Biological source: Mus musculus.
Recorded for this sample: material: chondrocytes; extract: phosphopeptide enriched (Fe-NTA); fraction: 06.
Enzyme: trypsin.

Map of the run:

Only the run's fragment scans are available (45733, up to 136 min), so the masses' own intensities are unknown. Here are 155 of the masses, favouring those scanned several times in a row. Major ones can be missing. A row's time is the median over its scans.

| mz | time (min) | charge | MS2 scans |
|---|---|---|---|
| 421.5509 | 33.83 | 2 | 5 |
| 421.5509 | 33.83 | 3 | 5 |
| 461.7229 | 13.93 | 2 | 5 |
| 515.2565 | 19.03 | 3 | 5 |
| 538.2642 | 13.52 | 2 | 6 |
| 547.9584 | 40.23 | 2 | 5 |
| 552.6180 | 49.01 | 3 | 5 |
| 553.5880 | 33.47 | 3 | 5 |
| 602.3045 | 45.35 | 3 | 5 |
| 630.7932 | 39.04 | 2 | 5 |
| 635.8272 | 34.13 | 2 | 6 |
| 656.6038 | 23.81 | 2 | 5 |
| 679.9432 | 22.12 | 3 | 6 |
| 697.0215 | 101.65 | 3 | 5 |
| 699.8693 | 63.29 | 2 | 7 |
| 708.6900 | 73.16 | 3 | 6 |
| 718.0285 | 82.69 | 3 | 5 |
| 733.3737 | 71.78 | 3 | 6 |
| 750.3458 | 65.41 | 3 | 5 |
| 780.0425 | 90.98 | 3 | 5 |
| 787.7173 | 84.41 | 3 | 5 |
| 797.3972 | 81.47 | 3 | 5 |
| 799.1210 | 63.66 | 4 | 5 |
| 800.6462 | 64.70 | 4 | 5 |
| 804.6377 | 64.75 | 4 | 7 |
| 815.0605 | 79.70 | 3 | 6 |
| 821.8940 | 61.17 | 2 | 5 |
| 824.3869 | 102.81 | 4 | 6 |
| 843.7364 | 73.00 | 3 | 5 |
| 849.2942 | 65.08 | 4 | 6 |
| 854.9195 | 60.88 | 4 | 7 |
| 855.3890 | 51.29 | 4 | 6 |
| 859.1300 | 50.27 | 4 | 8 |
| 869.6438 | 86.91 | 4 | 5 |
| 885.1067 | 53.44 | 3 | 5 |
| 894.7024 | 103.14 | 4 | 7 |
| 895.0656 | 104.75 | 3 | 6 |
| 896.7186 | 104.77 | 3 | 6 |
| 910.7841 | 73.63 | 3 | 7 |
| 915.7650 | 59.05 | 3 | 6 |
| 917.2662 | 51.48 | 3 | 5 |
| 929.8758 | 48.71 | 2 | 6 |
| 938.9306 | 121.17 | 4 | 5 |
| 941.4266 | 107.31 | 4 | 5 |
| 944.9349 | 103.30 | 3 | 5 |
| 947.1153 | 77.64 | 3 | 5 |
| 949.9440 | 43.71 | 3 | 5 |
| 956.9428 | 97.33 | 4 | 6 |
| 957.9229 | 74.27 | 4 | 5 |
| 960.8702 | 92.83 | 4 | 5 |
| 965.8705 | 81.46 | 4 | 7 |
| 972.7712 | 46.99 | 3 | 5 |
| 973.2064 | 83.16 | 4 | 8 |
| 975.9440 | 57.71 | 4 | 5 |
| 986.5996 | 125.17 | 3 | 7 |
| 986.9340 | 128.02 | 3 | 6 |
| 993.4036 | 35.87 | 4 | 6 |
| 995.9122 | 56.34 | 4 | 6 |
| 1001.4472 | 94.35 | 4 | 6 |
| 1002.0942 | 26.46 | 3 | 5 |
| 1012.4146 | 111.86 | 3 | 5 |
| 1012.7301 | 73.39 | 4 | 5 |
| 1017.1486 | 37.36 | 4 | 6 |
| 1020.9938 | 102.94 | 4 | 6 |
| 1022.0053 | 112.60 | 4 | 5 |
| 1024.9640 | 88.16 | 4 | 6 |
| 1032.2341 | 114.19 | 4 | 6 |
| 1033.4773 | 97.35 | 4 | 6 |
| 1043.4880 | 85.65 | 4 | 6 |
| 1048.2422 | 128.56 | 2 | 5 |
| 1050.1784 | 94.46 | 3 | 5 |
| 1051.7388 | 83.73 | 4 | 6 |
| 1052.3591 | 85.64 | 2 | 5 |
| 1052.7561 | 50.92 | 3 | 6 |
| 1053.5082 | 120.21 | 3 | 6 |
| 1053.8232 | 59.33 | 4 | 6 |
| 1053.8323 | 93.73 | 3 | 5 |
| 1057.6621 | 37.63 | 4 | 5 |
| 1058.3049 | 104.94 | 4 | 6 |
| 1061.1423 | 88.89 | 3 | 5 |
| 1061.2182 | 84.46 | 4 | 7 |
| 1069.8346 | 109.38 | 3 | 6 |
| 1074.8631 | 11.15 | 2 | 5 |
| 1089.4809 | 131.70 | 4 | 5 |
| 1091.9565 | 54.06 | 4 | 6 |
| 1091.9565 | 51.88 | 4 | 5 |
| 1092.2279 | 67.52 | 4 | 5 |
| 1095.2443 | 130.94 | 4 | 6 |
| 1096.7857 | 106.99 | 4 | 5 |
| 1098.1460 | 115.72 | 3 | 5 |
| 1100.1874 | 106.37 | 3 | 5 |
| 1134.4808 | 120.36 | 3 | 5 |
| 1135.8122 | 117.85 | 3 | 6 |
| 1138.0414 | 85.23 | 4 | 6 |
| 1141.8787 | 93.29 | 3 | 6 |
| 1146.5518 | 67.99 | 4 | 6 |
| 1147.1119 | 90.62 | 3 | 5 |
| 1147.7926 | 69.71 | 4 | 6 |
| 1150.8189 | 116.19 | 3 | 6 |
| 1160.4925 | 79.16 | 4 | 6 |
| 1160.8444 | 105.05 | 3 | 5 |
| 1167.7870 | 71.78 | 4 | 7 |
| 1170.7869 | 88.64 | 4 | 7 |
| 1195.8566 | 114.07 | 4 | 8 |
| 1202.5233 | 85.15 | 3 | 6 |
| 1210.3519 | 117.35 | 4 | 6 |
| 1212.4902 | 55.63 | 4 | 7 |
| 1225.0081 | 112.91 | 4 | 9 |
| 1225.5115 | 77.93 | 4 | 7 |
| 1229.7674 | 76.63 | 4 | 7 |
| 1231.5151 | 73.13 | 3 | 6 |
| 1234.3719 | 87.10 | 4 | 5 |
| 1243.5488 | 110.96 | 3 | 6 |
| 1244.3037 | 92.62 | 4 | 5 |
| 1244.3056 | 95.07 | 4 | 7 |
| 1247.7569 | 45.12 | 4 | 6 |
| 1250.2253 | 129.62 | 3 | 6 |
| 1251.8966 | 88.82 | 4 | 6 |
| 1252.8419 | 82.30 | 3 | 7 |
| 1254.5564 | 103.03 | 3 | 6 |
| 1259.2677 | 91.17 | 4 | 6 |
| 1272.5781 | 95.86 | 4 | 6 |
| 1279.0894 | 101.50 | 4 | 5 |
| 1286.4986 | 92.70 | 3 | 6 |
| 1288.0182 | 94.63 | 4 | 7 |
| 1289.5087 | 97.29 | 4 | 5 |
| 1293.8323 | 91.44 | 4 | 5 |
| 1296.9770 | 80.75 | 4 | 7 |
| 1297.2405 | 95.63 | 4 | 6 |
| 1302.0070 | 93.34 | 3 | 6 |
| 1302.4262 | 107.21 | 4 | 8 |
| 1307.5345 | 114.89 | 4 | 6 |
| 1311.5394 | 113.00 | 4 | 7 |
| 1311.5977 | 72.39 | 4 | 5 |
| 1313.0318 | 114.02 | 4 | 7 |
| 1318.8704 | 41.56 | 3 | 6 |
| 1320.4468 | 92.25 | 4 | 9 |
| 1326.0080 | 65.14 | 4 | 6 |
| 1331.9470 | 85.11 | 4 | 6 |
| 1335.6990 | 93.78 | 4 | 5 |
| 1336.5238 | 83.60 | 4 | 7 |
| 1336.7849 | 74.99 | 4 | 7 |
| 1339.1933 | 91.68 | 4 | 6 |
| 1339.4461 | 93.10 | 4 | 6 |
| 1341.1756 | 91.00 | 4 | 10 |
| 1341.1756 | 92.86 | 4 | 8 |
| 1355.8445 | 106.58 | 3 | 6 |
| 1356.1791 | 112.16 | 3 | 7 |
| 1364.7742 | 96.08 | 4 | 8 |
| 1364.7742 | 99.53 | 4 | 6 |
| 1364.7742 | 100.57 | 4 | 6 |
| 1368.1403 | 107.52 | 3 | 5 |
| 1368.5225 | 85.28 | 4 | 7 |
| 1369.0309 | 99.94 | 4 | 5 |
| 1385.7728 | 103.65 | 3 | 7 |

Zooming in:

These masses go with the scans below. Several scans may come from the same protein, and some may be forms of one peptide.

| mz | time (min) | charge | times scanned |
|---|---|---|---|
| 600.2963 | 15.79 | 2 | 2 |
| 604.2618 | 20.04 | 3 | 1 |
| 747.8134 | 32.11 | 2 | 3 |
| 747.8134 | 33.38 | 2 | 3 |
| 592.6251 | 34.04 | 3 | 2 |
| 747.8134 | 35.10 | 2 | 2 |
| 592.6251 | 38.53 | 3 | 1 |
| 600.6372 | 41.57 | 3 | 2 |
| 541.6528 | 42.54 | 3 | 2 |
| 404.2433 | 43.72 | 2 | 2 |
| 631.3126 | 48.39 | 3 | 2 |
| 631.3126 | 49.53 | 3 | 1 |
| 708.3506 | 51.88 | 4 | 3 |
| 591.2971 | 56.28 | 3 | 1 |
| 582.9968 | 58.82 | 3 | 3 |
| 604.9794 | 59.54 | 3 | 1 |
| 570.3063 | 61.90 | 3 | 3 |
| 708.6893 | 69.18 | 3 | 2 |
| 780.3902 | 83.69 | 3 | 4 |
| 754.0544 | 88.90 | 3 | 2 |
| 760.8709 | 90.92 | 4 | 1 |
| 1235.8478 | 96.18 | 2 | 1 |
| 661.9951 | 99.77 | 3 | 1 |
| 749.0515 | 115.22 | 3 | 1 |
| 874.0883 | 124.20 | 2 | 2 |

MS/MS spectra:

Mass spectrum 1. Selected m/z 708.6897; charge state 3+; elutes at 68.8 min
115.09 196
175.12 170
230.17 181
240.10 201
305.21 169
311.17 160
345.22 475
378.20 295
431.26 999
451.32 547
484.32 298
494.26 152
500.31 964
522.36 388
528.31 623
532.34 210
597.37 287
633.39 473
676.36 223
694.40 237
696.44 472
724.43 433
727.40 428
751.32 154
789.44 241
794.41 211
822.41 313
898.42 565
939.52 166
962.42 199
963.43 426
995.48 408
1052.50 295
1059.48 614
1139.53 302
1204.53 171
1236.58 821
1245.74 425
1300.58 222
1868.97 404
Suggested sequence: [TMTpro]-NLTS[Phospho]SPAM[Oxidation]N[Deamidated]GDLAK[TMTpro]
Chance of being right: 50%
Ion assignments:
* 451.32 = y1
* 633.39 = b3
* 522.36 = y2
* 789.44 = b5-H3PO4
* 532.34 = b2
* 305.21 = tag ion

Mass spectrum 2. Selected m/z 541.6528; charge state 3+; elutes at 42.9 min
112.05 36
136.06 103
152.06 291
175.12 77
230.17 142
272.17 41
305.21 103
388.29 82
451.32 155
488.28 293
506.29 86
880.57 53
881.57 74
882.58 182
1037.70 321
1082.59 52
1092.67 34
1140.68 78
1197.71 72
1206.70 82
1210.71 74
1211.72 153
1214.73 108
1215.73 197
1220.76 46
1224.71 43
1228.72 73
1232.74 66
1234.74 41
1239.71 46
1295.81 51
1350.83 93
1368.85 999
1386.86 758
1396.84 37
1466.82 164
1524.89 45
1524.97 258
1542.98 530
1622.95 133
Suggested sequence: [TMTpro]-GGS[Phospho]PGK[TMTpro]K[TMTpro]
Chance of being right: 90%
Ion assignments:
* 1037.70 = y4
* 488.28 = b3-H3PO4
* 451.32 = y1
* 1622.95 = precursor
* 305.21 = tag ion

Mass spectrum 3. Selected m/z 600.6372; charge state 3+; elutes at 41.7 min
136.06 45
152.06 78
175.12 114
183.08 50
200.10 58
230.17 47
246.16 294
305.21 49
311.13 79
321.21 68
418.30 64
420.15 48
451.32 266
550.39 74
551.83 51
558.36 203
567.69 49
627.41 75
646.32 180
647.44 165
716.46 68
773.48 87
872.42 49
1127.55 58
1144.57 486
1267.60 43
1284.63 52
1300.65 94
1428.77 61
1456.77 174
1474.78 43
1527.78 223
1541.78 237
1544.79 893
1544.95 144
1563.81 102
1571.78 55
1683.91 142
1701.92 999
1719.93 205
Suggested sequence: [TMTpro]-LAS[Phospho]PGTSRPSSEAR
Chance of being right: 90%
Ion assignments:
* 1144.57 = y11
* 246.16 = y2
* 558.36 = b3-H3PO4
* 646.32 = y6
* 1456.77 = b12-H3PO4
* 175.12 = y1
* 418.30 = b1
* 1127.55 = y11-NH3
* 1284.63 = y13-H3PO4
* 305.21 = tag ion
* 872.42 = y8-NH3

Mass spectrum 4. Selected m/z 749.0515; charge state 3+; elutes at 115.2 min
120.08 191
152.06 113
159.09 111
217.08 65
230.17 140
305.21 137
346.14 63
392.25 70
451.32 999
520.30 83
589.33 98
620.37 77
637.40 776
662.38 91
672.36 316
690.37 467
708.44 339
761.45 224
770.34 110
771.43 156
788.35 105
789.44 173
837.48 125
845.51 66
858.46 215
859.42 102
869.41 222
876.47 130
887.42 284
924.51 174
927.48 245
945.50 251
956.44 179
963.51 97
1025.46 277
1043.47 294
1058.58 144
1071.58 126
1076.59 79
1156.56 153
Suggested sequence: [TMTpro]-SQS[Phospho]TVSSIFSEAWK[TMTpro]
Chance of being right: 98%
Ion assignments:
* 451.32 = y1
* 637.40 = y2
* 690.37 = b4-H3PO4
* 708.44 = y3
* 1043.47 = b7-H2O
* 887.42 = b5
* 869.41 = b5-H2O
* 120.08 = imm F
* 956.44 = b6-H2O
* 924.51 = y5
* 789.44 = b5-H3PO4
* 1156.56 = b8-H2O
* 305.21 = tag ion
* 876.47 = b6-H3PO4
* 1071.58 = y6
* 837.48 = y4
* 159.09 = imm W
* 770.34 = b4-H2O
* 788.35 = b4
* 859.42 = a5
* 589.33 = b3-H3PO4
* 963.51 = b7-H3PO4
* 520.30 = b2
* 1076.59 = b8-H3PO4
* 620.37 = y2-NH3
* 392.25 = b1
* 217.08 = SE internal

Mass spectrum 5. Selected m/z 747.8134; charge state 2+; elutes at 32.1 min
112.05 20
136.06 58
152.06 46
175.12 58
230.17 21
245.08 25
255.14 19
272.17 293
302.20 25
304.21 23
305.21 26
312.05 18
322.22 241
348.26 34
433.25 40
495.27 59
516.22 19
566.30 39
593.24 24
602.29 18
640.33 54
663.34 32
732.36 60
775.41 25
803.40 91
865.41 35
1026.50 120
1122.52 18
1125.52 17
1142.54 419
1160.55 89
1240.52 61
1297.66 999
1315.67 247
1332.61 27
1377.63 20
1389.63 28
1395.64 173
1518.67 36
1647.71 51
Suggested sequence: [TMTpro]-ETES[Phospho]APGS[Phospho]PR
Chance of being right: 45%
Alternative assignments: [TMTpro]-ET[Phospho]ESAPGS[Phospho]PR (confidence 45%)
The peaks do not settle the modification site.
Ion assignments for the first candidate:
* 272.17 = y2
* 495.27 = y5-H3PO4
* 175.12 = y1
* 566.30 = y6-H3PO4
* 305.21 = tag ion
* 593.24 = y5
* 255.14 = y2-NH3

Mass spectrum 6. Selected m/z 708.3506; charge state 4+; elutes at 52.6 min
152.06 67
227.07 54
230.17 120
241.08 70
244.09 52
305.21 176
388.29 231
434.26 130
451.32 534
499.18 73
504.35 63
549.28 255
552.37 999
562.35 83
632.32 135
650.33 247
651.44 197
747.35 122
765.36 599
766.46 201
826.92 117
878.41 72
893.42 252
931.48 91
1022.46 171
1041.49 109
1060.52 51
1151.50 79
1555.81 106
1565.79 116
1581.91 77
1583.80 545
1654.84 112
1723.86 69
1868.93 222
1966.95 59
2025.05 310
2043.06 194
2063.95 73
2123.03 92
Suggested sequence: [TMTpro]-EDTDQEEK[TMTpro]AS[Phospho]NEDVTK[TMTpro]
Chance of being right: 99%
Ion assignments:
* 552.37 = y2
* 765.36 = b4
* 1583.80 = b8
* 451.32 = y1
* 549.28 = b2
* 893.42 = b5
* 650.33 = b3
* 766.46 = y4
* 651.44 = y3
* 305.21 = tag ion
* 1022.46 = b6
* 632.32 = b3-H2O
* 434.26 = b1
* 747.35 = b4-H2O
* 1565.79 = b8-H2O
* 1654.84 = b9
* 1041.49 = b13-H3PO4++
* 1555.81 = a8
* 562.35 = EK[TMTpro] internal
* 1151.50 = b7
* 1581.91 = y9-H3PO4
* 1723.86 = b10-H3PO4
* 504.35 = K[TMTpro]A internal
* 1966.95 = b12-H3PO4
* 244.09 = DQ internal

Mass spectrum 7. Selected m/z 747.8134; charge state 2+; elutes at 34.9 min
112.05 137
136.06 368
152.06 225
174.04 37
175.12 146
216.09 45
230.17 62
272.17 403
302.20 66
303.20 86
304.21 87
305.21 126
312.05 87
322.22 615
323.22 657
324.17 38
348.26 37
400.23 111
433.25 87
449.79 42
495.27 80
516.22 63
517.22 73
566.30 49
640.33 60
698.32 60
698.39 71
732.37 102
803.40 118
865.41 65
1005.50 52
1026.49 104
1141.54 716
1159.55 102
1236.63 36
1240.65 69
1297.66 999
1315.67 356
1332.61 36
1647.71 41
Suggested sequence: [TMTpro]-ET[Phospho]ESAPGS[Phospho]PR
Chance of being right: 60%
Alternative assignments: [TMTpro]-ETES[Phospho]APGS[Phospho]PR (confidence 30%)
The peaks do not settle the modification site.
Ion assignments for the first candidate:
* 272.17 = y2
* 175.12 = y1
* 305.21 = tag ion
* 495.27 = y5-H3PO4
* 566.30 = y6-H3PO4

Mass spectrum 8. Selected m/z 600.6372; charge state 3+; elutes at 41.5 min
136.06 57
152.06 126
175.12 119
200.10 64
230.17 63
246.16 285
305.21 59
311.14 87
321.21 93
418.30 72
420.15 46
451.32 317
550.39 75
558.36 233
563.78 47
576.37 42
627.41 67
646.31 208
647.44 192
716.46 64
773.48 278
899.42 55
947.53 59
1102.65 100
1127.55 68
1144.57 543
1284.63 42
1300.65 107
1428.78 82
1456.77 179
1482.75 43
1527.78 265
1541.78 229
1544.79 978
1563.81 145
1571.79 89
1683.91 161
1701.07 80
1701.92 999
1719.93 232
The same precursor as scan 3 and at about the same time. Shared peaks include that scan's b1, y1, y2, y6 and y11.
Suggested sequence: [TMTpro]-LAS[Phospho]PGTSRPSSEAR
Chance of being right: 80%
Alternative assignments: [TMTpro]-LASPGTS[Phospho]RPSSEAR (confidence 5%)
The peaks do not settle the modification site.
Ion assignments for the first candidate:
* 1144.57 = y11
* 246.16 = y2
* 558.36 = b3-H3PO4
* 646.31 = y6
* 1456.77 = b12-H3PO4
* 175.12 = y1
* 418.30 = b1
* 1127.55 = y11-NH3
* 305.21 = tag ion
* 563.78 = y11-H2O++
* 1284.63 = y13-H3PO4

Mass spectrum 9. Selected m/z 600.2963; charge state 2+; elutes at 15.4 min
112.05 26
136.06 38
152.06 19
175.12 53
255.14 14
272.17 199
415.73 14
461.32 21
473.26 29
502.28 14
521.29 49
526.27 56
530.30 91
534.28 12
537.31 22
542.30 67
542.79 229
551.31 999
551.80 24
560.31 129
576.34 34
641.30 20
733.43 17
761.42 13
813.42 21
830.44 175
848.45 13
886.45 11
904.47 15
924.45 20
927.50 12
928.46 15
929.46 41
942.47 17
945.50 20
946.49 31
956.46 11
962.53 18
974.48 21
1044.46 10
Suggested sequence: [TMTpro]-RDGGAS[Phospho]PR
Chance of being right: 99%
Ion assignments:
* 551.31 = precursor-H3PO4++
* 272.17 = y2
* 830.44 = b6-H3PO4
* 526.27 = y6-H3PO4
* 175.12 = y1
* 576.34 = b2
* 461.32 = b1
* 641.30 = y7-H3PO4
* 733.43 = a5
* 255.14 = y2-NH3
* 415.73 = b6-H3PO4++
* 761.42 = b5
* 927.50 = b7-H3PO4

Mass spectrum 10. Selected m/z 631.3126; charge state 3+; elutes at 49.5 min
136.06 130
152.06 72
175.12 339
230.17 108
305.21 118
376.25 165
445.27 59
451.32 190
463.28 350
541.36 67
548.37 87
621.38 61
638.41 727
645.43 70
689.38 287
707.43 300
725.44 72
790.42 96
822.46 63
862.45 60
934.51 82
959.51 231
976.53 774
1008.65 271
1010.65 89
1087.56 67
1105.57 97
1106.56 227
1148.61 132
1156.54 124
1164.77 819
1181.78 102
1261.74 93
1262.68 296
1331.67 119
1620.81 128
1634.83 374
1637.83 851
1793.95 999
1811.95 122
Suggested sequence: [TMTpro]-ASPEEPGDS[Phospho]PPLRR
Chance of being right: 99%
Ion assignments:
* 976.53 = y9-H3PO4
* 638.41 = y5
* 463.28 = b2
* 175.12 = y1
* 707.43 = y6-H3PO4
* 689.38 = b4
* 376.25 = b1
* 1156.54 = b9-H3PO4
* 1331.67 = y12-H3PO4
* 305.21 = tag ion
* 1105.57 = y10-H3PO4
* 541.36 = y4
* 822.46 = y7-H3PO4
* 621.38 = y5-NH3
* 445.27 = b2-H2O

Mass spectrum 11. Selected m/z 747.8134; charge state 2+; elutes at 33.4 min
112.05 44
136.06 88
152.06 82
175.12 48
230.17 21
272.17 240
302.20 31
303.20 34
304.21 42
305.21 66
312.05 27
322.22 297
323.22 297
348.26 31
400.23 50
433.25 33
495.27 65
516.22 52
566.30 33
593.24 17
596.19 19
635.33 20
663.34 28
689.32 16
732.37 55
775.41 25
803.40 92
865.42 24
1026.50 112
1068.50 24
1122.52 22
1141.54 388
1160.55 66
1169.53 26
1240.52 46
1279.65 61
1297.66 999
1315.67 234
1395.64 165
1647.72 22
Suggested sequence: [TMTpro]-ET[Phospho]ESAPGS[Phospho]PR
Chance of being right: 45%
Alternative assignments: [TMTpro]-ETES[Phospho]APGS[Phospho]PR (confidence 45%)
The peaks do not settle the modification site.
Ion assignments for the first candidate:
* 272.17 = y2
* 305.21 = tag ion
* 495.27 = y5-H3PO4
* 175.12 = y1
* 566.30 = y6-H3PO4
* 593.24 = y5

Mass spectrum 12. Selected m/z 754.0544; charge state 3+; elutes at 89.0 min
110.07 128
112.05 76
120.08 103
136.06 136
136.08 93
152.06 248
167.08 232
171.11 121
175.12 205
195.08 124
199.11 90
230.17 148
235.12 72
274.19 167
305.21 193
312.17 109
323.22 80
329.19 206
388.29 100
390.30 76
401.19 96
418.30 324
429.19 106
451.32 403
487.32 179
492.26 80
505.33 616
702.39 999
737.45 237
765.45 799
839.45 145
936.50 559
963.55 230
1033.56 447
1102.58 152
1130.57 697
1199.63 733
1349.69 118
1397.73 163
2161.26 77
Suggested sequence: [TMTpro]-LSPYPTPS[Phospho]PPHPLYPGR
Chance of being right: 99%
Ion assignments:
* 702.39 = y6
* 765.45 = b4
* 1199.63 = y11-H3PO4
* 1130.57 = precursor++
* 505.33 = b2
* 936.50 = y8
* 1033.56 = y9
* 418.30 = b1
* 737.45 = a4
* 963.55 = b6
* 329.19 = y3
* 175.12 = y1
* 305.21 = tag ion
* 487.32 = b2-H2O
* 1397.73 = y13-H3PO4
* 1102.58 = y10-H3PO4
* 839.45 = y7
* 110.07 = imm H
* 171.11 = PT-CO internal
* 312.17 = y3-NH3
* 136.08 = imm Y
* 199.11 = PT internal
* 492.26 = y4
* 390.30 = a1
* 235.12 = PH internal

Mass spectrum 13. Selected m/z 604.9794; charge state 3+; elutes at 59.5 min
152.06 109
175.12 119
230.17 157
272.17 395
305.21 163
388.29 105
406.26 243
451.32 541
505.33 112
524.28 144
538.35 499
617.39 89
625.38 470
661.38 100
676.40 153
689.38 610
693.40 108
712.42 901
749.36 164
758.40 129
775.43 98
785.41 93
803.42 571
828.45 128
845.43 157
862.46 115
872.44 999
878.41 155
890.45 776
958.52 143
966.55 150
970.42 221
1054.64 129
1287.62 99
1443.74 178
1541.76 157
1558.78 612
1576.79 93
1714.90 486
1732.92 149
Suggested sequence: [TMTpro]-TVS[Phospho]DNSLSSSK[TMTpro]
Chance of being right: 99%
Ion assignments:
* 712.42 = y4
* 890.45 = b6-H3PO4
* 689.38 = b4-H3PO4
* 803.42 = b5-H3PO4
* 451.32 = y1
* 538.35 = y2
* 625.38 = y3
* 406.26 = b1
* 970.42 = b6-H2O
* 305.21 = tag ion
* 505.33 = b2

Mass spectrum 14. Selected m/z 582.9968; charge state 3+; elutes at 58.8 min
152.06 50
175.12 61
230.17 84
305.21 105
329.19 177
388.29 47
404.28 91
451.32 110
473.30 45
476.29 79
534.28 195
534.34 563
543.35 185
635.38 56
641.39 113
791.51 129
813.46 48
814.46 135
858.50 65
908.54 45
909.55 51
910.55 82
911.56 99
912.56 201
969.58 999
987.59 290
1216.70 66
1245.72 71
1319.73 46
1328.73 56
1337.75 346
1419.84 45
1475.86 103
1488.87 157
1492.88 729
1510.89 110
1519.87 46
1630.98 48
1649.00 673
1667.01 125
Suggested sequence: [TMTpro]-VS[Phospho]GAGLSPSRK[TMTpro]
Chance of being right: 50%
Alternative assignments: [TMTpro]-VSGAGLS[Phospho]PSRK[TMTpro] (confidence 40%)
The peaks do not settle the modification site.
Ion assignments for the first candidate:
* 791.51 = y4
* 451.32 = y1
* 305.21 = tag ion
* 404.28 = b1
* 1245.72 = y10-H3PO4
* 858.50 = b7-H3PO4
* 473.30 = b2-H3PO4

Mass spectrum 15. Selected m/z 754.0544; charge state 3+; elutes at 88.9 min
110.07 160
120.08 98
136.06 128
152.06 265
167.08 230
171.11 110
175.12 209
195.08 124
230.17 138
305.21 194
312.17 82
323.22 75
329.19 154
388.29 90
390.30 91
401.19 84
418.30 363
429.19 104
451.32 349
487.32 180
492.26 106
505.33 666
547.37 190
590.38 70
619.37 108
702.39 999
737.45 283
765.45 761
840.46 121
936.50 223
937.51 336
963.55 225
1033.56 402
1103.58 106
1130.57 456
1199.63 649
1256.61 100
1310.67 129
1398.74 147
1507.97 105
Same precursor as scan 12 and at about the same time. Recurring here: that scan's b4, b6, y1, y3, y4, y6, y8 and y9.
Suggested sequence: [TMTpro]-LSPYPTPS[Phospho]PPHPLYPGR
Chance of being right: 99%
Ion assignments:
* 702.39 = y6
* 765.45 = b4
* 505.33 = b2
* 1199.63 = y11-H3PO4
* 1130.57 = precursor++
* 1033.56 = y9
* 418.30 = b1
* 737.45 = a4
* 963.55 = b6
* 936.50 = y8
* 175.12 = y1
* 305.21 = tag ion
* 487.32 = b2-H2O
* 110.07 = imm H
* 329.19 = y3
* 492.26 = y4
* 390.30 = a1
* 312.17 = y3-NH3

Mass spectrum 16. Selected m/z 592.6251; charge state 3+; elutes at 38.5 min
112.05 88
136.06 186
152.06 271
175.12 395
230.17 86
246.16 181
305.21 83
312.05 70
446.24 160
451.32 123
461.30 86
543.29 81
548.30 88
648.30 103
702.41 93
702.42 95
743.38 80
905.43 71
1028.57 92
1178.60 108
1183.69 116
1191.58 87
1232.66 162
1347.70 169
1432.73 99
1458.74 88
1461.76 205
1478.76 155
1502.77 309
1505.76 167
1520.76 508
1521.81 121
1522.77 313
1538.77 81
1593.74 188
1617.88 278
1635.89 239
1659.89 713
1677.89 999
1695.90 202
Suggested sequence: [TMTpro]-RTAS[Phospho]AGTVSDAEAR
Chance of being right: 70%
Alternative assignments: [TMTpro]-RT[Phospho]ASAGTVSDAEAR (confidence 20%)
The peaks do not settle the modification site.
Ion assignments for the first candidate:
* 175.12 = y1
* 246.16 = y2
* 1232.66 = b10-H3PO4
* 446.24 = y4
* 648.30 = y6
* 1432.73 = b12-H3PO4
* 702.42 = b4-H3PO4
* 305.21 = tag ion
* 905.43 = y9

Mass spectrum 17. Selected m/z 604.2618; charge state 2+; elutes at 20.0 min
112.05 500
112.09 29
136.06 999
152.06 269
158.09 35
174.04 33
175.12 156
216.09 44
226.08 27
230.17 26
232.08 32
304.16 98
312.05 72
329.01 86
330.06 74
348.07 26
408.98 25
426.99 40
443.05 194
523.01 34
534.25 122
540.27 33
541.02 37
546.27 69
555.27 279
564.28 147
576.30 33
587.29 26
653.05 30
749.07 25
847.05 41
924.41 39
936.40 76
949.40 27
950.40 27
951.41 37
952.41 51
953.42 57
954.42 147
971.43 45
Suggested sequence: [TMTpro]-S[Phospho]SDTEER
Chance of being right: 65%
Alternative assignments: [TMTpro]-SS[Phospho]DTEER (confidence 35%)
The peaks do not settle the modification site.
Ion assignments for the first candidate:
* 555.27 = precursor-H3PO4++
* 175.12 = y1
* 534.25 = y4
* 304.16 = y2
* 158.09 = y1-NH3
* 576.30 = b3-H3PO4
* 112.09 = imm R-NH3

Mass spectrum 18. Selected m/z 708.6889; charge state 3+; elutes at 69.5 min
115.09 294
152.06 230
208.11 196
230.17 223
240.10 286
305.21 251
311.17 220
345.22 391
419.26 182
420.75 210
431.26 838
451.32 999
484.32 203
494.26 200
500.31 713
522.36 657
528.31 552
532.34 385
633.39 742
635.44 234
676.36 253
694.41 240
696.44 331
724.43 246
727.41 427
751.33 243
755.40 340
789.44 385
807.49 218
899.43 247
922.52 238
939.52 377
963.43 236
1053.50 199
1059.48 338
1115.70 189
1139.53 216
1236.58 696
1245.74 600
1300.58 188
Suggested sequence: [TMTpro]-NLTS[Phospho]SPAM[Oxidation]N[Deamidated]GDLAK[TMTpro]
Chance of being right: 80%
Ion assignments:
* 451.32 = y1
* 633.39 = b3
* 522.36 = y2
* 789.44 = b5-H3PO4
* 532.34 = b2
* 305.21 = tag ion
* 922.52 = y6
* 635.44 = y3
* 807.49 = y5
* 419.26 = b1

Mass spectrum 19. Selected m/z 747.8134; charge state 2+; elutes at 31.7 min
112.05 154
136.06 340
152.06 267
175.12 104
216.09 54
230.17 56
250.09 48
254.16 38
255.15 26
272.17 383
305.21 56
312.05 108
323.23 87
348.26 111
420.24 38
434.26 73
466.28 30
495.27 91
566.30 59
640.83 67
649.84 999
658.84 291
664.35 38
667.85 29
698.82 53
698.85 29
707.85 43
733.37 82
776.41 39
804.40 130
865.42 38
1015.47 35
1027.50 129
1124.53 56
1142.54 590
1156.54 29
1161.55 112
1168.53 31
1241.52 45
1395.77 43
Suggested sequence: [TMTpro]-ETES[Phospho]APGS[Phospho]PR
Chance of being right: 98%
Ion assignments:
* 272.17 = y2
* 804.40 = b5-H3PO4
* 175.12 = y1
* 495.27 = y5-H3PO4
* 733.37 = b4-H3PO4
* 434.26 = b1
* 566.30 = y6-H3PO4
* 305.21 = tag ion
* 698.82 = precursor-H3PO4++
* 254.16 = y2-H2O
* 664.35 = b3
* 255.15 = y2-NH3

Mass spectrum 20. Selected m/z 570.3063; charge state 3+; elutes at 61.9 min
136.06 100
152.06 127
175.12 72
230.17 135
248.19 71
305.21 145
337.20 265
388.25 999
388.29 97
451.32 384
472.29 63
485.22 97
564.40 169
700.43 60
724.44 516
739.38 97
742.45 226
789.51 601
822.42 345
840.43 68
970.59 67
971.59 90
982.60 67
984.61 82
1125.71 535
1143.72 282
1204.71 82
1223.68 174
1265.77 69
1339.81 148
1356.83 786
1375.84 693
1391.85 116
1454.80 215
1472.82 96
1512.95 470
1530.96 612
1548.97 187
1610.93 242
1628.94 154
Suggested sequence: [TMTpro]-T[Phospho]PRT[Phospho]PQLK[TMTpro]
Chance of being right: 99%
Ion assignments:
* 789.51 = y4
* 1125.71 = y7-H3PO4
* 451.32 = y1
* 822.42 = b4-H3PO4
* 1223.68 = y7
* 564.40 = y2
* 305.21 = tag ion
* 739.38 = b3

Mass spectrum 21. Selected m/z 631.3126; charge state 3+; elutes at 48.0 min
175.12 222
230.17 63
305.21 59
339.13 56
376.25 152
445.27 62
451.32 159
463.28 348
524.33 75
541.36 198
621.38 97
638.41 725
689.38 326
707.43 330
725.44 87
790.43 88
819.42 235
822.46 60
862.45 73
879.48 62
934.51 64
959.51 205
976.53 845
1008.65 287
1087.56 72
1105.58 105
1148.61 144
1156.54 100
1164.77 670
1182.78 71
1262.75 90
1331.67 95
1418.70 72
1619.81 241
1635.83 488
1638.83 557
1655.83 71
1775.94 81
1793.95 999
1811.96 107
The same precursor as scan 10, but 2 min earlier. Shared peaks include scan 10's b1, b2, b4, y1, y4 and y5.
Suggested sequence: [TMTpro]-ASPEEPGDS[Phospho]PPLRR
Chance of being right: 99%
Ion assignments:
* 976.53 = y9-H3PO4
* 638.41 = y5
* 463.28 = b2
* 707.43 = y6-H3PO4
* 689.38 = b4
* 175.12 = y1
* 541.36 = y4
* 376.25 = b1
* 1105.58 = y10-H3PO4
* 1156.54 = b9-H3PO4
* 621.38 = y5-NH3
* 1331.67 = y12-H3PO4
* 524.33 = y4-NH3
* 1418.70 = y13-H3PO4
* 445.27 = b2-H2O
* 879.48 = y8-H3PO4
* 822.46 = y7-H3PO4
* 305.21 = tag ion

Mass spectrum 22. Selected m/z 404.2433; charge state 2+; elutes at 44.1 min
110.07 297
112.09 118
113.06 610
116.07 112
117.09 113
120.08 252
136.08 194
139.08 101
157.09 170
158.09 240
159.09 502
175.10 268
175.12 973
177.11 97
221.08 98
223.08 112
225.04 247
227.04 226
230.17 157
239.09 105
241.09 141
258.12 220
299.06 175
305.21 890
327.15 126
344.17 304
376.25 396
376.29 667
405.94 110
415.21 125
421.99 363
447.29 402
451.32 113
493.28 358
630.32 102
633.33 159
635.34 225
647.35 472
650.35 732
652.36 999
Suggested sequence: no confident match

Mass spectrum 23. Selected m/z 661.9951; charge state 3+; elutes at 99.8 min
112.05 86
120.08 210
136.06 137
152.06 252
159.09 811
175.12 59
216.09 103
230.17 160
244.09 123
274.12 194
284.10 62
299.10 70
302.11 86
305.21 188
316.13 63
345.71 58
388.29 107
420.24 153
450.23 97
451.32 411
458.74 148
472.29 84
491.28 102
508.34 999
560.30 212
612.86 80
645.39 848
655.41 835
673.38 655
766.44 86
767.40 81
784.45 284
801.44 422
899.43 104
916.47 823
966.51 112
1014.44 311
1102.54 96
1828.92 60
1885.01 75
Suggested sequence: [TMTpro]-DAS[Phospho]LQDWEFGK[TMTpro]
Chance of being right: 99%
Ion assignments:
* 508.34 = y2
* 655.41 = y3
* 916.47 = b6-H3PO4
* 159.09 = imm W
* 673.38 = b4-H3PO4
* 801.44 = b5-H3PO4
* 451.32 = y1
* 1014.44 = b6
* 784.45 = y4
* 560.30 = b3-H3PO4
* 120.08 = imm F
* 274.12 = DW-CO internal
* 305.21 = tag ion
* 420.24 = b1
* 244.09 = QD internal
* 491.28 = b2
* 766.44 = y4-H2O
* 302.11 = DW internal
* 316.13 = WE internal

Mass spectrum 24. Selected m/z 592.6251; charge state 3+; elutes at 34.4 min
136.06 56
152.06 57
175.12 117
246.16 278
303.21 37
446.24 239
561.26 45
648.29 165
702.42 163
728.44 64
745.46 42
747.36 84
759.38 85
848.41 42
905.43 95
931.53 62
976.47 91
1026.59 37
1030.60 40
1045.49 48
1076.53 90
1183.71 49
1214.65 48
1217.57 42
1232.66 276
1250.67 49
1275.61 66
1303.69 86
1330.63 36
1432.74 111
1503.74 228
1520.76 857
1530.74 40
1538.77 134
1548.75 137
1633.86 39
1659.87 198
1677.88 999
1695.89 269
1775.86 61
Suggested sequence: [TMTpro]-RTAS[Phospho]AGTVSDAEAR
Chance of being right: 95%
Ion assignments:
* 246.16 = y2
* 1232.66 = b10-H3PO4
* 446.24 = y4
* 648.29 = y6
* 702.42 = b4-H3PO4
* 175.12 = y1
* 1432.74 = b12-H3PO4
* 905.43 = y9
* 976.47 = y10
* 1303.69 = b11-H3PO4
* 747.36 = y7
* 931.53 = b7-H3PO4
* 1775.86 = precursor
* 1045.49 = y11-H3PO4
* 561.26 = y5
* 848.41 = y8
* 1217.57 = y13-H3PO4
* 1030.60 = b8-H3PO4
* 1330.63 = b10

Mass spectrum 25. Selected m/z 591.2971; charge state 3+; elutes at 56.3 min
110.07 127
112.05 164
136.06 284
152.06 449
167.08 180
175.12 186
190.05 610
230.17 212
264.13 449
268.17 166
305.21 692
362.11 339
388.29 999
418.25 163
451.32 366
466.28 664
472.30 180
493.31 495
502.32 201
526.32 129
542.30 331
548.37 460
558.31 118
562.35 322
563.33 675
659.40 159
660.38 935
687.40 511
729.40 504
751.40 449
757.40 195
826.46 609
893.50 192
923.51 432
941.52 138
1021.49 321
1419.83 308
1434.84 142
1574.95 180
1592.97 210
Suggested sequence: [Acetyl]-M[Oxidation]EK[TMTpro]PPS[Phospho]PPPPPR
Chance of being right: 99%
Ion assignments:
* 660.38 = y6
* 305.21 = tag ion
* 563.33 = y5
* 466.28 = y4
* 190.05 = b1
* 826.46 = y8-H3PO4
* 687.40 = b3-CH4SO
* 729.40 = y7-H3PO4
* 751.40 = b3
* 923.51 = y9-H3PO4
* 362.11 = PPS[Phospho] internal
* 1021.49 = y9
* 175.12 = y1
* 659.40 = EK[TMTpro]P internal

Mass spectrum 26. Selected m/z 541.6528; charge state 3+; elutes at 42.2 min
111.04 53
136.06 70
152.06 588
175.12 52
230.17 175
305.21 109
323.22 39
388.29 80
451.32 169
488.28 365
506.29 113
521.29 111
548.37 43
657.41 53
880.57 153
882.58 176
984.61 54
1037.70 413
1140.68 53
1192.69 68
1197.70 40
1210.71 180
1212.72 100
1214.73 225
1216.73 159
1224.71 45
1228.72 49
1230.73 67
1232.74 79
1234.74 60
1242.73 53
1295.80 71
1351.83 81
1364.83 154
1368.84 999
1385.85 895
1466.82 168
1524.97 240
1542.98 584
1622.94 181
Suggested sequence: [TMTpro]-GGS[Phospho]PGK[TMTpro]K[TMTpro]
Chance of being right: 90%
Ion assignments:
* 1037.70 = y4
* 488.28 = b3-H3PO4
* 1622.94 = precursor
* 451.32 = y1
* 305.21 = tag ion

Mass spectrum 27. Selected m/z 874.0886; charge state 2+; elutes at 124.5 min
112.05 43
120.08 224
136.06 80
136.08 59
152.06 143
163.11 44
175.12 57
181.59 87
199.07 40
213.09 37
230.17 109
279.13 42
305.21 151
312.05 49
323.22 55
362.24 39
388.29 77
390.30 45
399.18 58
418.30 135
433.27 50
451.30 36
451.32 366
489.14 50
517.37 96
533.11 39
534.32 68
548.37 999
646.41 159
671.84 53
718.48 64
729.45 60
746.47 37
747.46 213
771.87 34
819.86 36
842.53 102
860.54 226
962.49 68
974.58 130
Suggested sequence: no peptide assigned

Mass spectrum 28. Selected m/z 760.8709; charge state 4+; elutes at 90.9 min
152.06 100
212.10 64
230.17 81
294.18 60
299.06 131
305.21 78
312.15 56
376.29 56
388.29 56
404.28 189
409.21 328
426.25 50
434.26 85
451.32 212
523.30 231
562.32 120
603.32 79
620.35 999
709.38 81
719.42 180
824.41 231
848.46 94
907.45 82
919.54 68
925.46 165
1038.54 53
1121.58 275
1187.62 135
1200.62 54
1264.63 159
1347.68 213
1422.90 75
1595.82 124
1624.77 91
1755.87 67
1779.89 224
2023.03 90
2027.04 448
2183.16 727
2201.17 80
Suggested sequence: [TMTpro]-EQFDTLT[Phospho]PEPPVDPNQEVPPGPPR
Chance of being right: 99%
Ion assignments:
* 620.35 = y6
* 409.21 = PPVD internal
* 1121.58 = b7-H3PO4
* 824.41 = b4
* 523.30 = y5
* 1347.68 = b9-H3PO4
* 719.42 = y7
* 925.46 = b5
* 1187.62 = y11
* 1595.82 = y15
* 562.32 = b2
* 848.46 = y8
* 434.26 = b1
* 907.45 = b5-H2O
* 709.38 = b3
* 603.32 = y6-NH3
* 305.21 = tag ion
* 1755.87 = b13-H3PO4
* 212.10 = PN internal
* 294.18 = PPV internal
* 312.15 = PVD internal
* 1038.54 = b6
* 426.25 = y4

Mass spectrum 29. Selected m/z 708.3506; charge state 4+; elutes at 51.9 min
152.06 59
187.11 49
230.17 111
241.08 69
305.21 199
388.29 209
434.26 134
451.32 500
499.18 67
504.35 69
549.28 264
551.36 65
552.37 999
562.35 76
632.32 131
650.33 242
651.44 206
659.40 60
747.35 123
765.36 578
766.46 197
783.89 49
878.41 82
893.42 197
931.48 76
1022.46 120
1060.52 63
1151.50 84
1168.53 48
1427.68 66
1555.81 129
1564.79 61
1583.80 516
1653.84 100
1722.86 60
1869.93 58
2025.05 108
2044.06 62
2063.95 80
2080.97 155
Same precursor as scan 6. Shared peaks include scan 6's b5, b6, b7, b8, y1, y2, y3 and y4.
Suggested sequence: [TMTpro]-EDTDQEEK[TMTpro]AS[Phospho]NEDVTK[TMTpro]
Chance of being right: 99%
Ion assignments:
* 552.37 = y2
* 765.36 = b4
* 1583.80 = b8
* 451.32 = y1
* 549.28 = b2
* 650.33 = b3
* 651.44 = y3
* 305.21 = tag ion
* 766.46 = y4
* 893.42 = b5
* 434.26 = b1
* 632.32 = b3-H2O
* 1555.81 = a8
* 747.35 = b4-H2O
* 1022.46 = b6
* 1151.50 = b7
* 562.35 = EK[TMTpro] internal
* 504.35 = K[TMTpro]A internal
* 783.89 = b8-NH3++

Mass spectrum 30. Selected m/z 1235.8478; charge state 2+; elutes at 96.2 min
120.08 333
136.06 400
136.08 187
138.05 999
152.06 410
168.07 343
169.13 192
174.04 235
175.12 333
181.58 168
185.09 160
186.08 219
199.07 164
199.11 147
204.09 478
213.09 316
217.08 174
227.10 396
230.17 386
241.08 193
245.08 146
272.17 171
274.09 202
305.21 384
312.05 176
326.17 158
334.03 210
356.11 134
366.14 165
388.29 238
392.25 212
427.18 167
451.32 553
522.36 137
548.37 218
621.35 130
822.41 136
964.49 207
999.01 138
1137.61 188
Suggested sequence: no peptide assigned

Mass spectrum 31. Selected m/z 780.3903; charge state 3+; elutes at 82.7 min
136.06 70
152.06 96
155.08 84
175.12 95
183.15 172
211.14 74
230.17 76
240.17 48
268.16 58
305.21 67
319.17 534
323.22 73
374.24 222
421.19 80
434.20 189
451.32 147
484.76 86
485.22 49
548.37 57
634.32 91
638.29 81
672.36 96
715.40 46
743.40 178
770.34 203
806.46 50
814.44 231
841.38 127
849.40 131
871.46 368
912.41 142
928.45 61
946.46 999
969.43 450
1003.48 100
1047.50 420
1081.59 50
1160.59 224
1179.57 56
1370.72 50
Suggested sequence: [TMTpro]-S[Phospho]PSGGAAGPLLTPSQSLDGSR
Chance of being right: 98%
Ion assignments:
* 946.46 = y9
* 319.17 = y3
* 969.43 = b8
* 1047.50 = y10
* 871.46 = b8-H3PO4
* 814.44 = b7-H3PO4
* 1160.59 = y11
* 770.34 = b5
* 434.20 = y4
* 743.40 = b6-H3PO4
* 183.15 = PL-CO internal
* 912.41 = b7
* 849.40 = y8
* 841.38 = b6
* 672.36 = b5-H3PO4
* 175.12 = y1
* 634.32 = y6
* 155.08 = GP internal
* 638.29 = b3-H2O
* 211.14 = PL internal
* 305.21 = tag ion
* 928.45 = y9-H2O
* 268.16 = GPL internal
* 1179.57 = b10
* 1081.59 = b10-H3PO4
* 1370.72 = y13

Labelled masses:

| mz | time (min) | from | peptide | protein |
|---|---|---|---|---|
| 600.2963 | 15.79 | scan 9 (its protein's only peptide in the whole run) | [TMTpro]-RDGGAS[Phospho]PR | Slbp (rests on one peptide) |
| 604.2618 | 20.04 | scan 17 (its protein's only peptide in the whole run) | [TMTpro]-S[Phospho]SDTEER (site uncertain) | N4bp1 (rests on one peptide) |
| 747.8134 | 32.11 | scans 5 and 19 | [TMTpro]-ETES[Phospho]APGS[Phospho]PR | Larp1 |
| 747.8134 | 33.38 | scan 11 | [TMTpro]-ET[Phospho]ESAPGS[Phospho]PR (site uncertain) | Larp1 |
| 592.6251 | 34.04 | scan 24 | [TMTpro]-RTAS[Phospho]AGTVSDAEAR | Raph1 |
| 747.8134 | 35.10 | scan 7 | [TMTpro]-ET[Phospho]ESAPGS[Phospho]PR (site uncertain) | Larp1 |
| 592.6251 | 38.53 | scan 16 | [TMTpro]-RTAS[Phospho]AGTVSDAEAR (site uncertain) | Raph1 |
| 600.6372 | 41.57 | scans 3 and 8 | [TMTpro]-LAS[Phospho]PGTSRPSSEAR | Txnrd3 |
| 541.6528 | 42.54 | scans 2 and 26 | [TMTpro]-GGS[Phospho]PGK[TMTpro]K[TMTpro] | Raph1 |
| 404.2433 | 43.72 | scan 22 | unknown | - |
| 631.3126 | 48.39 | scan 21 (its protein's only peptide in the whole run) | [TMTpro]-ASPEEPGDS[Phospho]PPLRR | Scap (rests on one peptide) |
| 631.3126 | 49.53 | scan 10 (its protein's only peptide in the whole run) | [TMTpro]-ASPEEPGDS[Phospho]PPLRR | Scap (rests on one peptide) |
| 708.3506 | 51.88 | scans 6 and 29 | [TMTpro]-EDTDQEEK[TMTpro]AS[Phospho]NEDVTK[TMTpro] | Psip1 |
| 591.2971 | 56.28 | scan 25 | [Acetyl]-M[Oxidation]EK[TMTpro]PPS[Phospho]PPPPPR | Txnrd3 |
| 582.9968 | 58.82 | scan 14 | [TMTpro]-VS[Phospho]GAGLSPSRK[TMTpro] (site uncertain) | Tnks1bp1 |
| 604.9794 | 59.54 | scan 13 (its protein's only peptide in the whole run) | [TMTpro]-TVS[Phospho]DNSLSSSK[TMTpro] | Fnbp1 (rests on one peptide) |
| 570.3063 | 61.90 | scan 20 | [TMTpro]-T[Phospho]PRT[Phospho]PQLK[TMTpro] | Larp1 |
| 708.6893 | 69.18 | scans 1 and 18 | [TMTpro]-NLTS[Phospho]SPAM[Oxidation]N[Deamidated]GDLAK[TMTpro] (uncertain) | Tnks1bp1, if the peptide is right |
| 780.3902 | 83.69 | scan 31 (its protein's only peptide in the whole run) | [TMTpro]-S[Phospho]PSGGAAGPLLTPSQSLDGSR | Kctd12 (rests on one peptide) |
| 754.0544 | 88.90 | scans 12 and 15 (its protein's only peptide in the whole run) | [TMTpro]-LSPYPTPS[Phospho]PPHPLYPGR | Tjap1 (rests on one peptide) |
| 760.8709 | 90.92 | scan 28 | [TMTpro]-EQFDTLT[Phospho]PEPPVDPNQEVPPGPPR | Larp1 |
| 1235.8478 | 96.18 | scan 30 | unknown | - |
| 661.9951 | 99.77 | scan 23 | [TMTpro]-DAS[Phospho]LQDWEFGK[TMTpro] | Tnks1bp1 |
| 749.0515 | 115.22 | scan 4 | [TMTpro]-SQS[Phospho]TVSSIFSEAWK[TMTpro] | Raph1 |
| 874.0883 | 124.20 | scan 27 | unknown | - |

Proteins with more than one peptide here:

- Scans 2, 4, 16, 24 and 26: 3 peptides of Ras association (RalGDS/AF-6) and pleckstrin homology domains 1 (Raph1, F2Z3U3). These scans cover residues 189-202, 570-583 and 968-974 of its 1266 residues.
- Scans 3, 8 and 25: 2 peptides of Thioredoxin reductase 3 (Txnrd3, Q99MD6). These scans cover residues 1-12 and 48-61 of its 652 residues.
- Scans 5, 7, 11, 19, 20 and 28: 3 peptides of La-related protein 1 (Larp1, Q6ZQ58). These scans cover residues 491-500, 695-718 and 762-769 of its 1072 residues.
- Scans 14 and 23: 2 peptides of 182 kDa tankyrase-1-binding protein (Tnks1bp1, P58871). These scans cover residues 874-884 and 1125-1135 of its 1720 residues. Scans 1 and 18 may belong here too.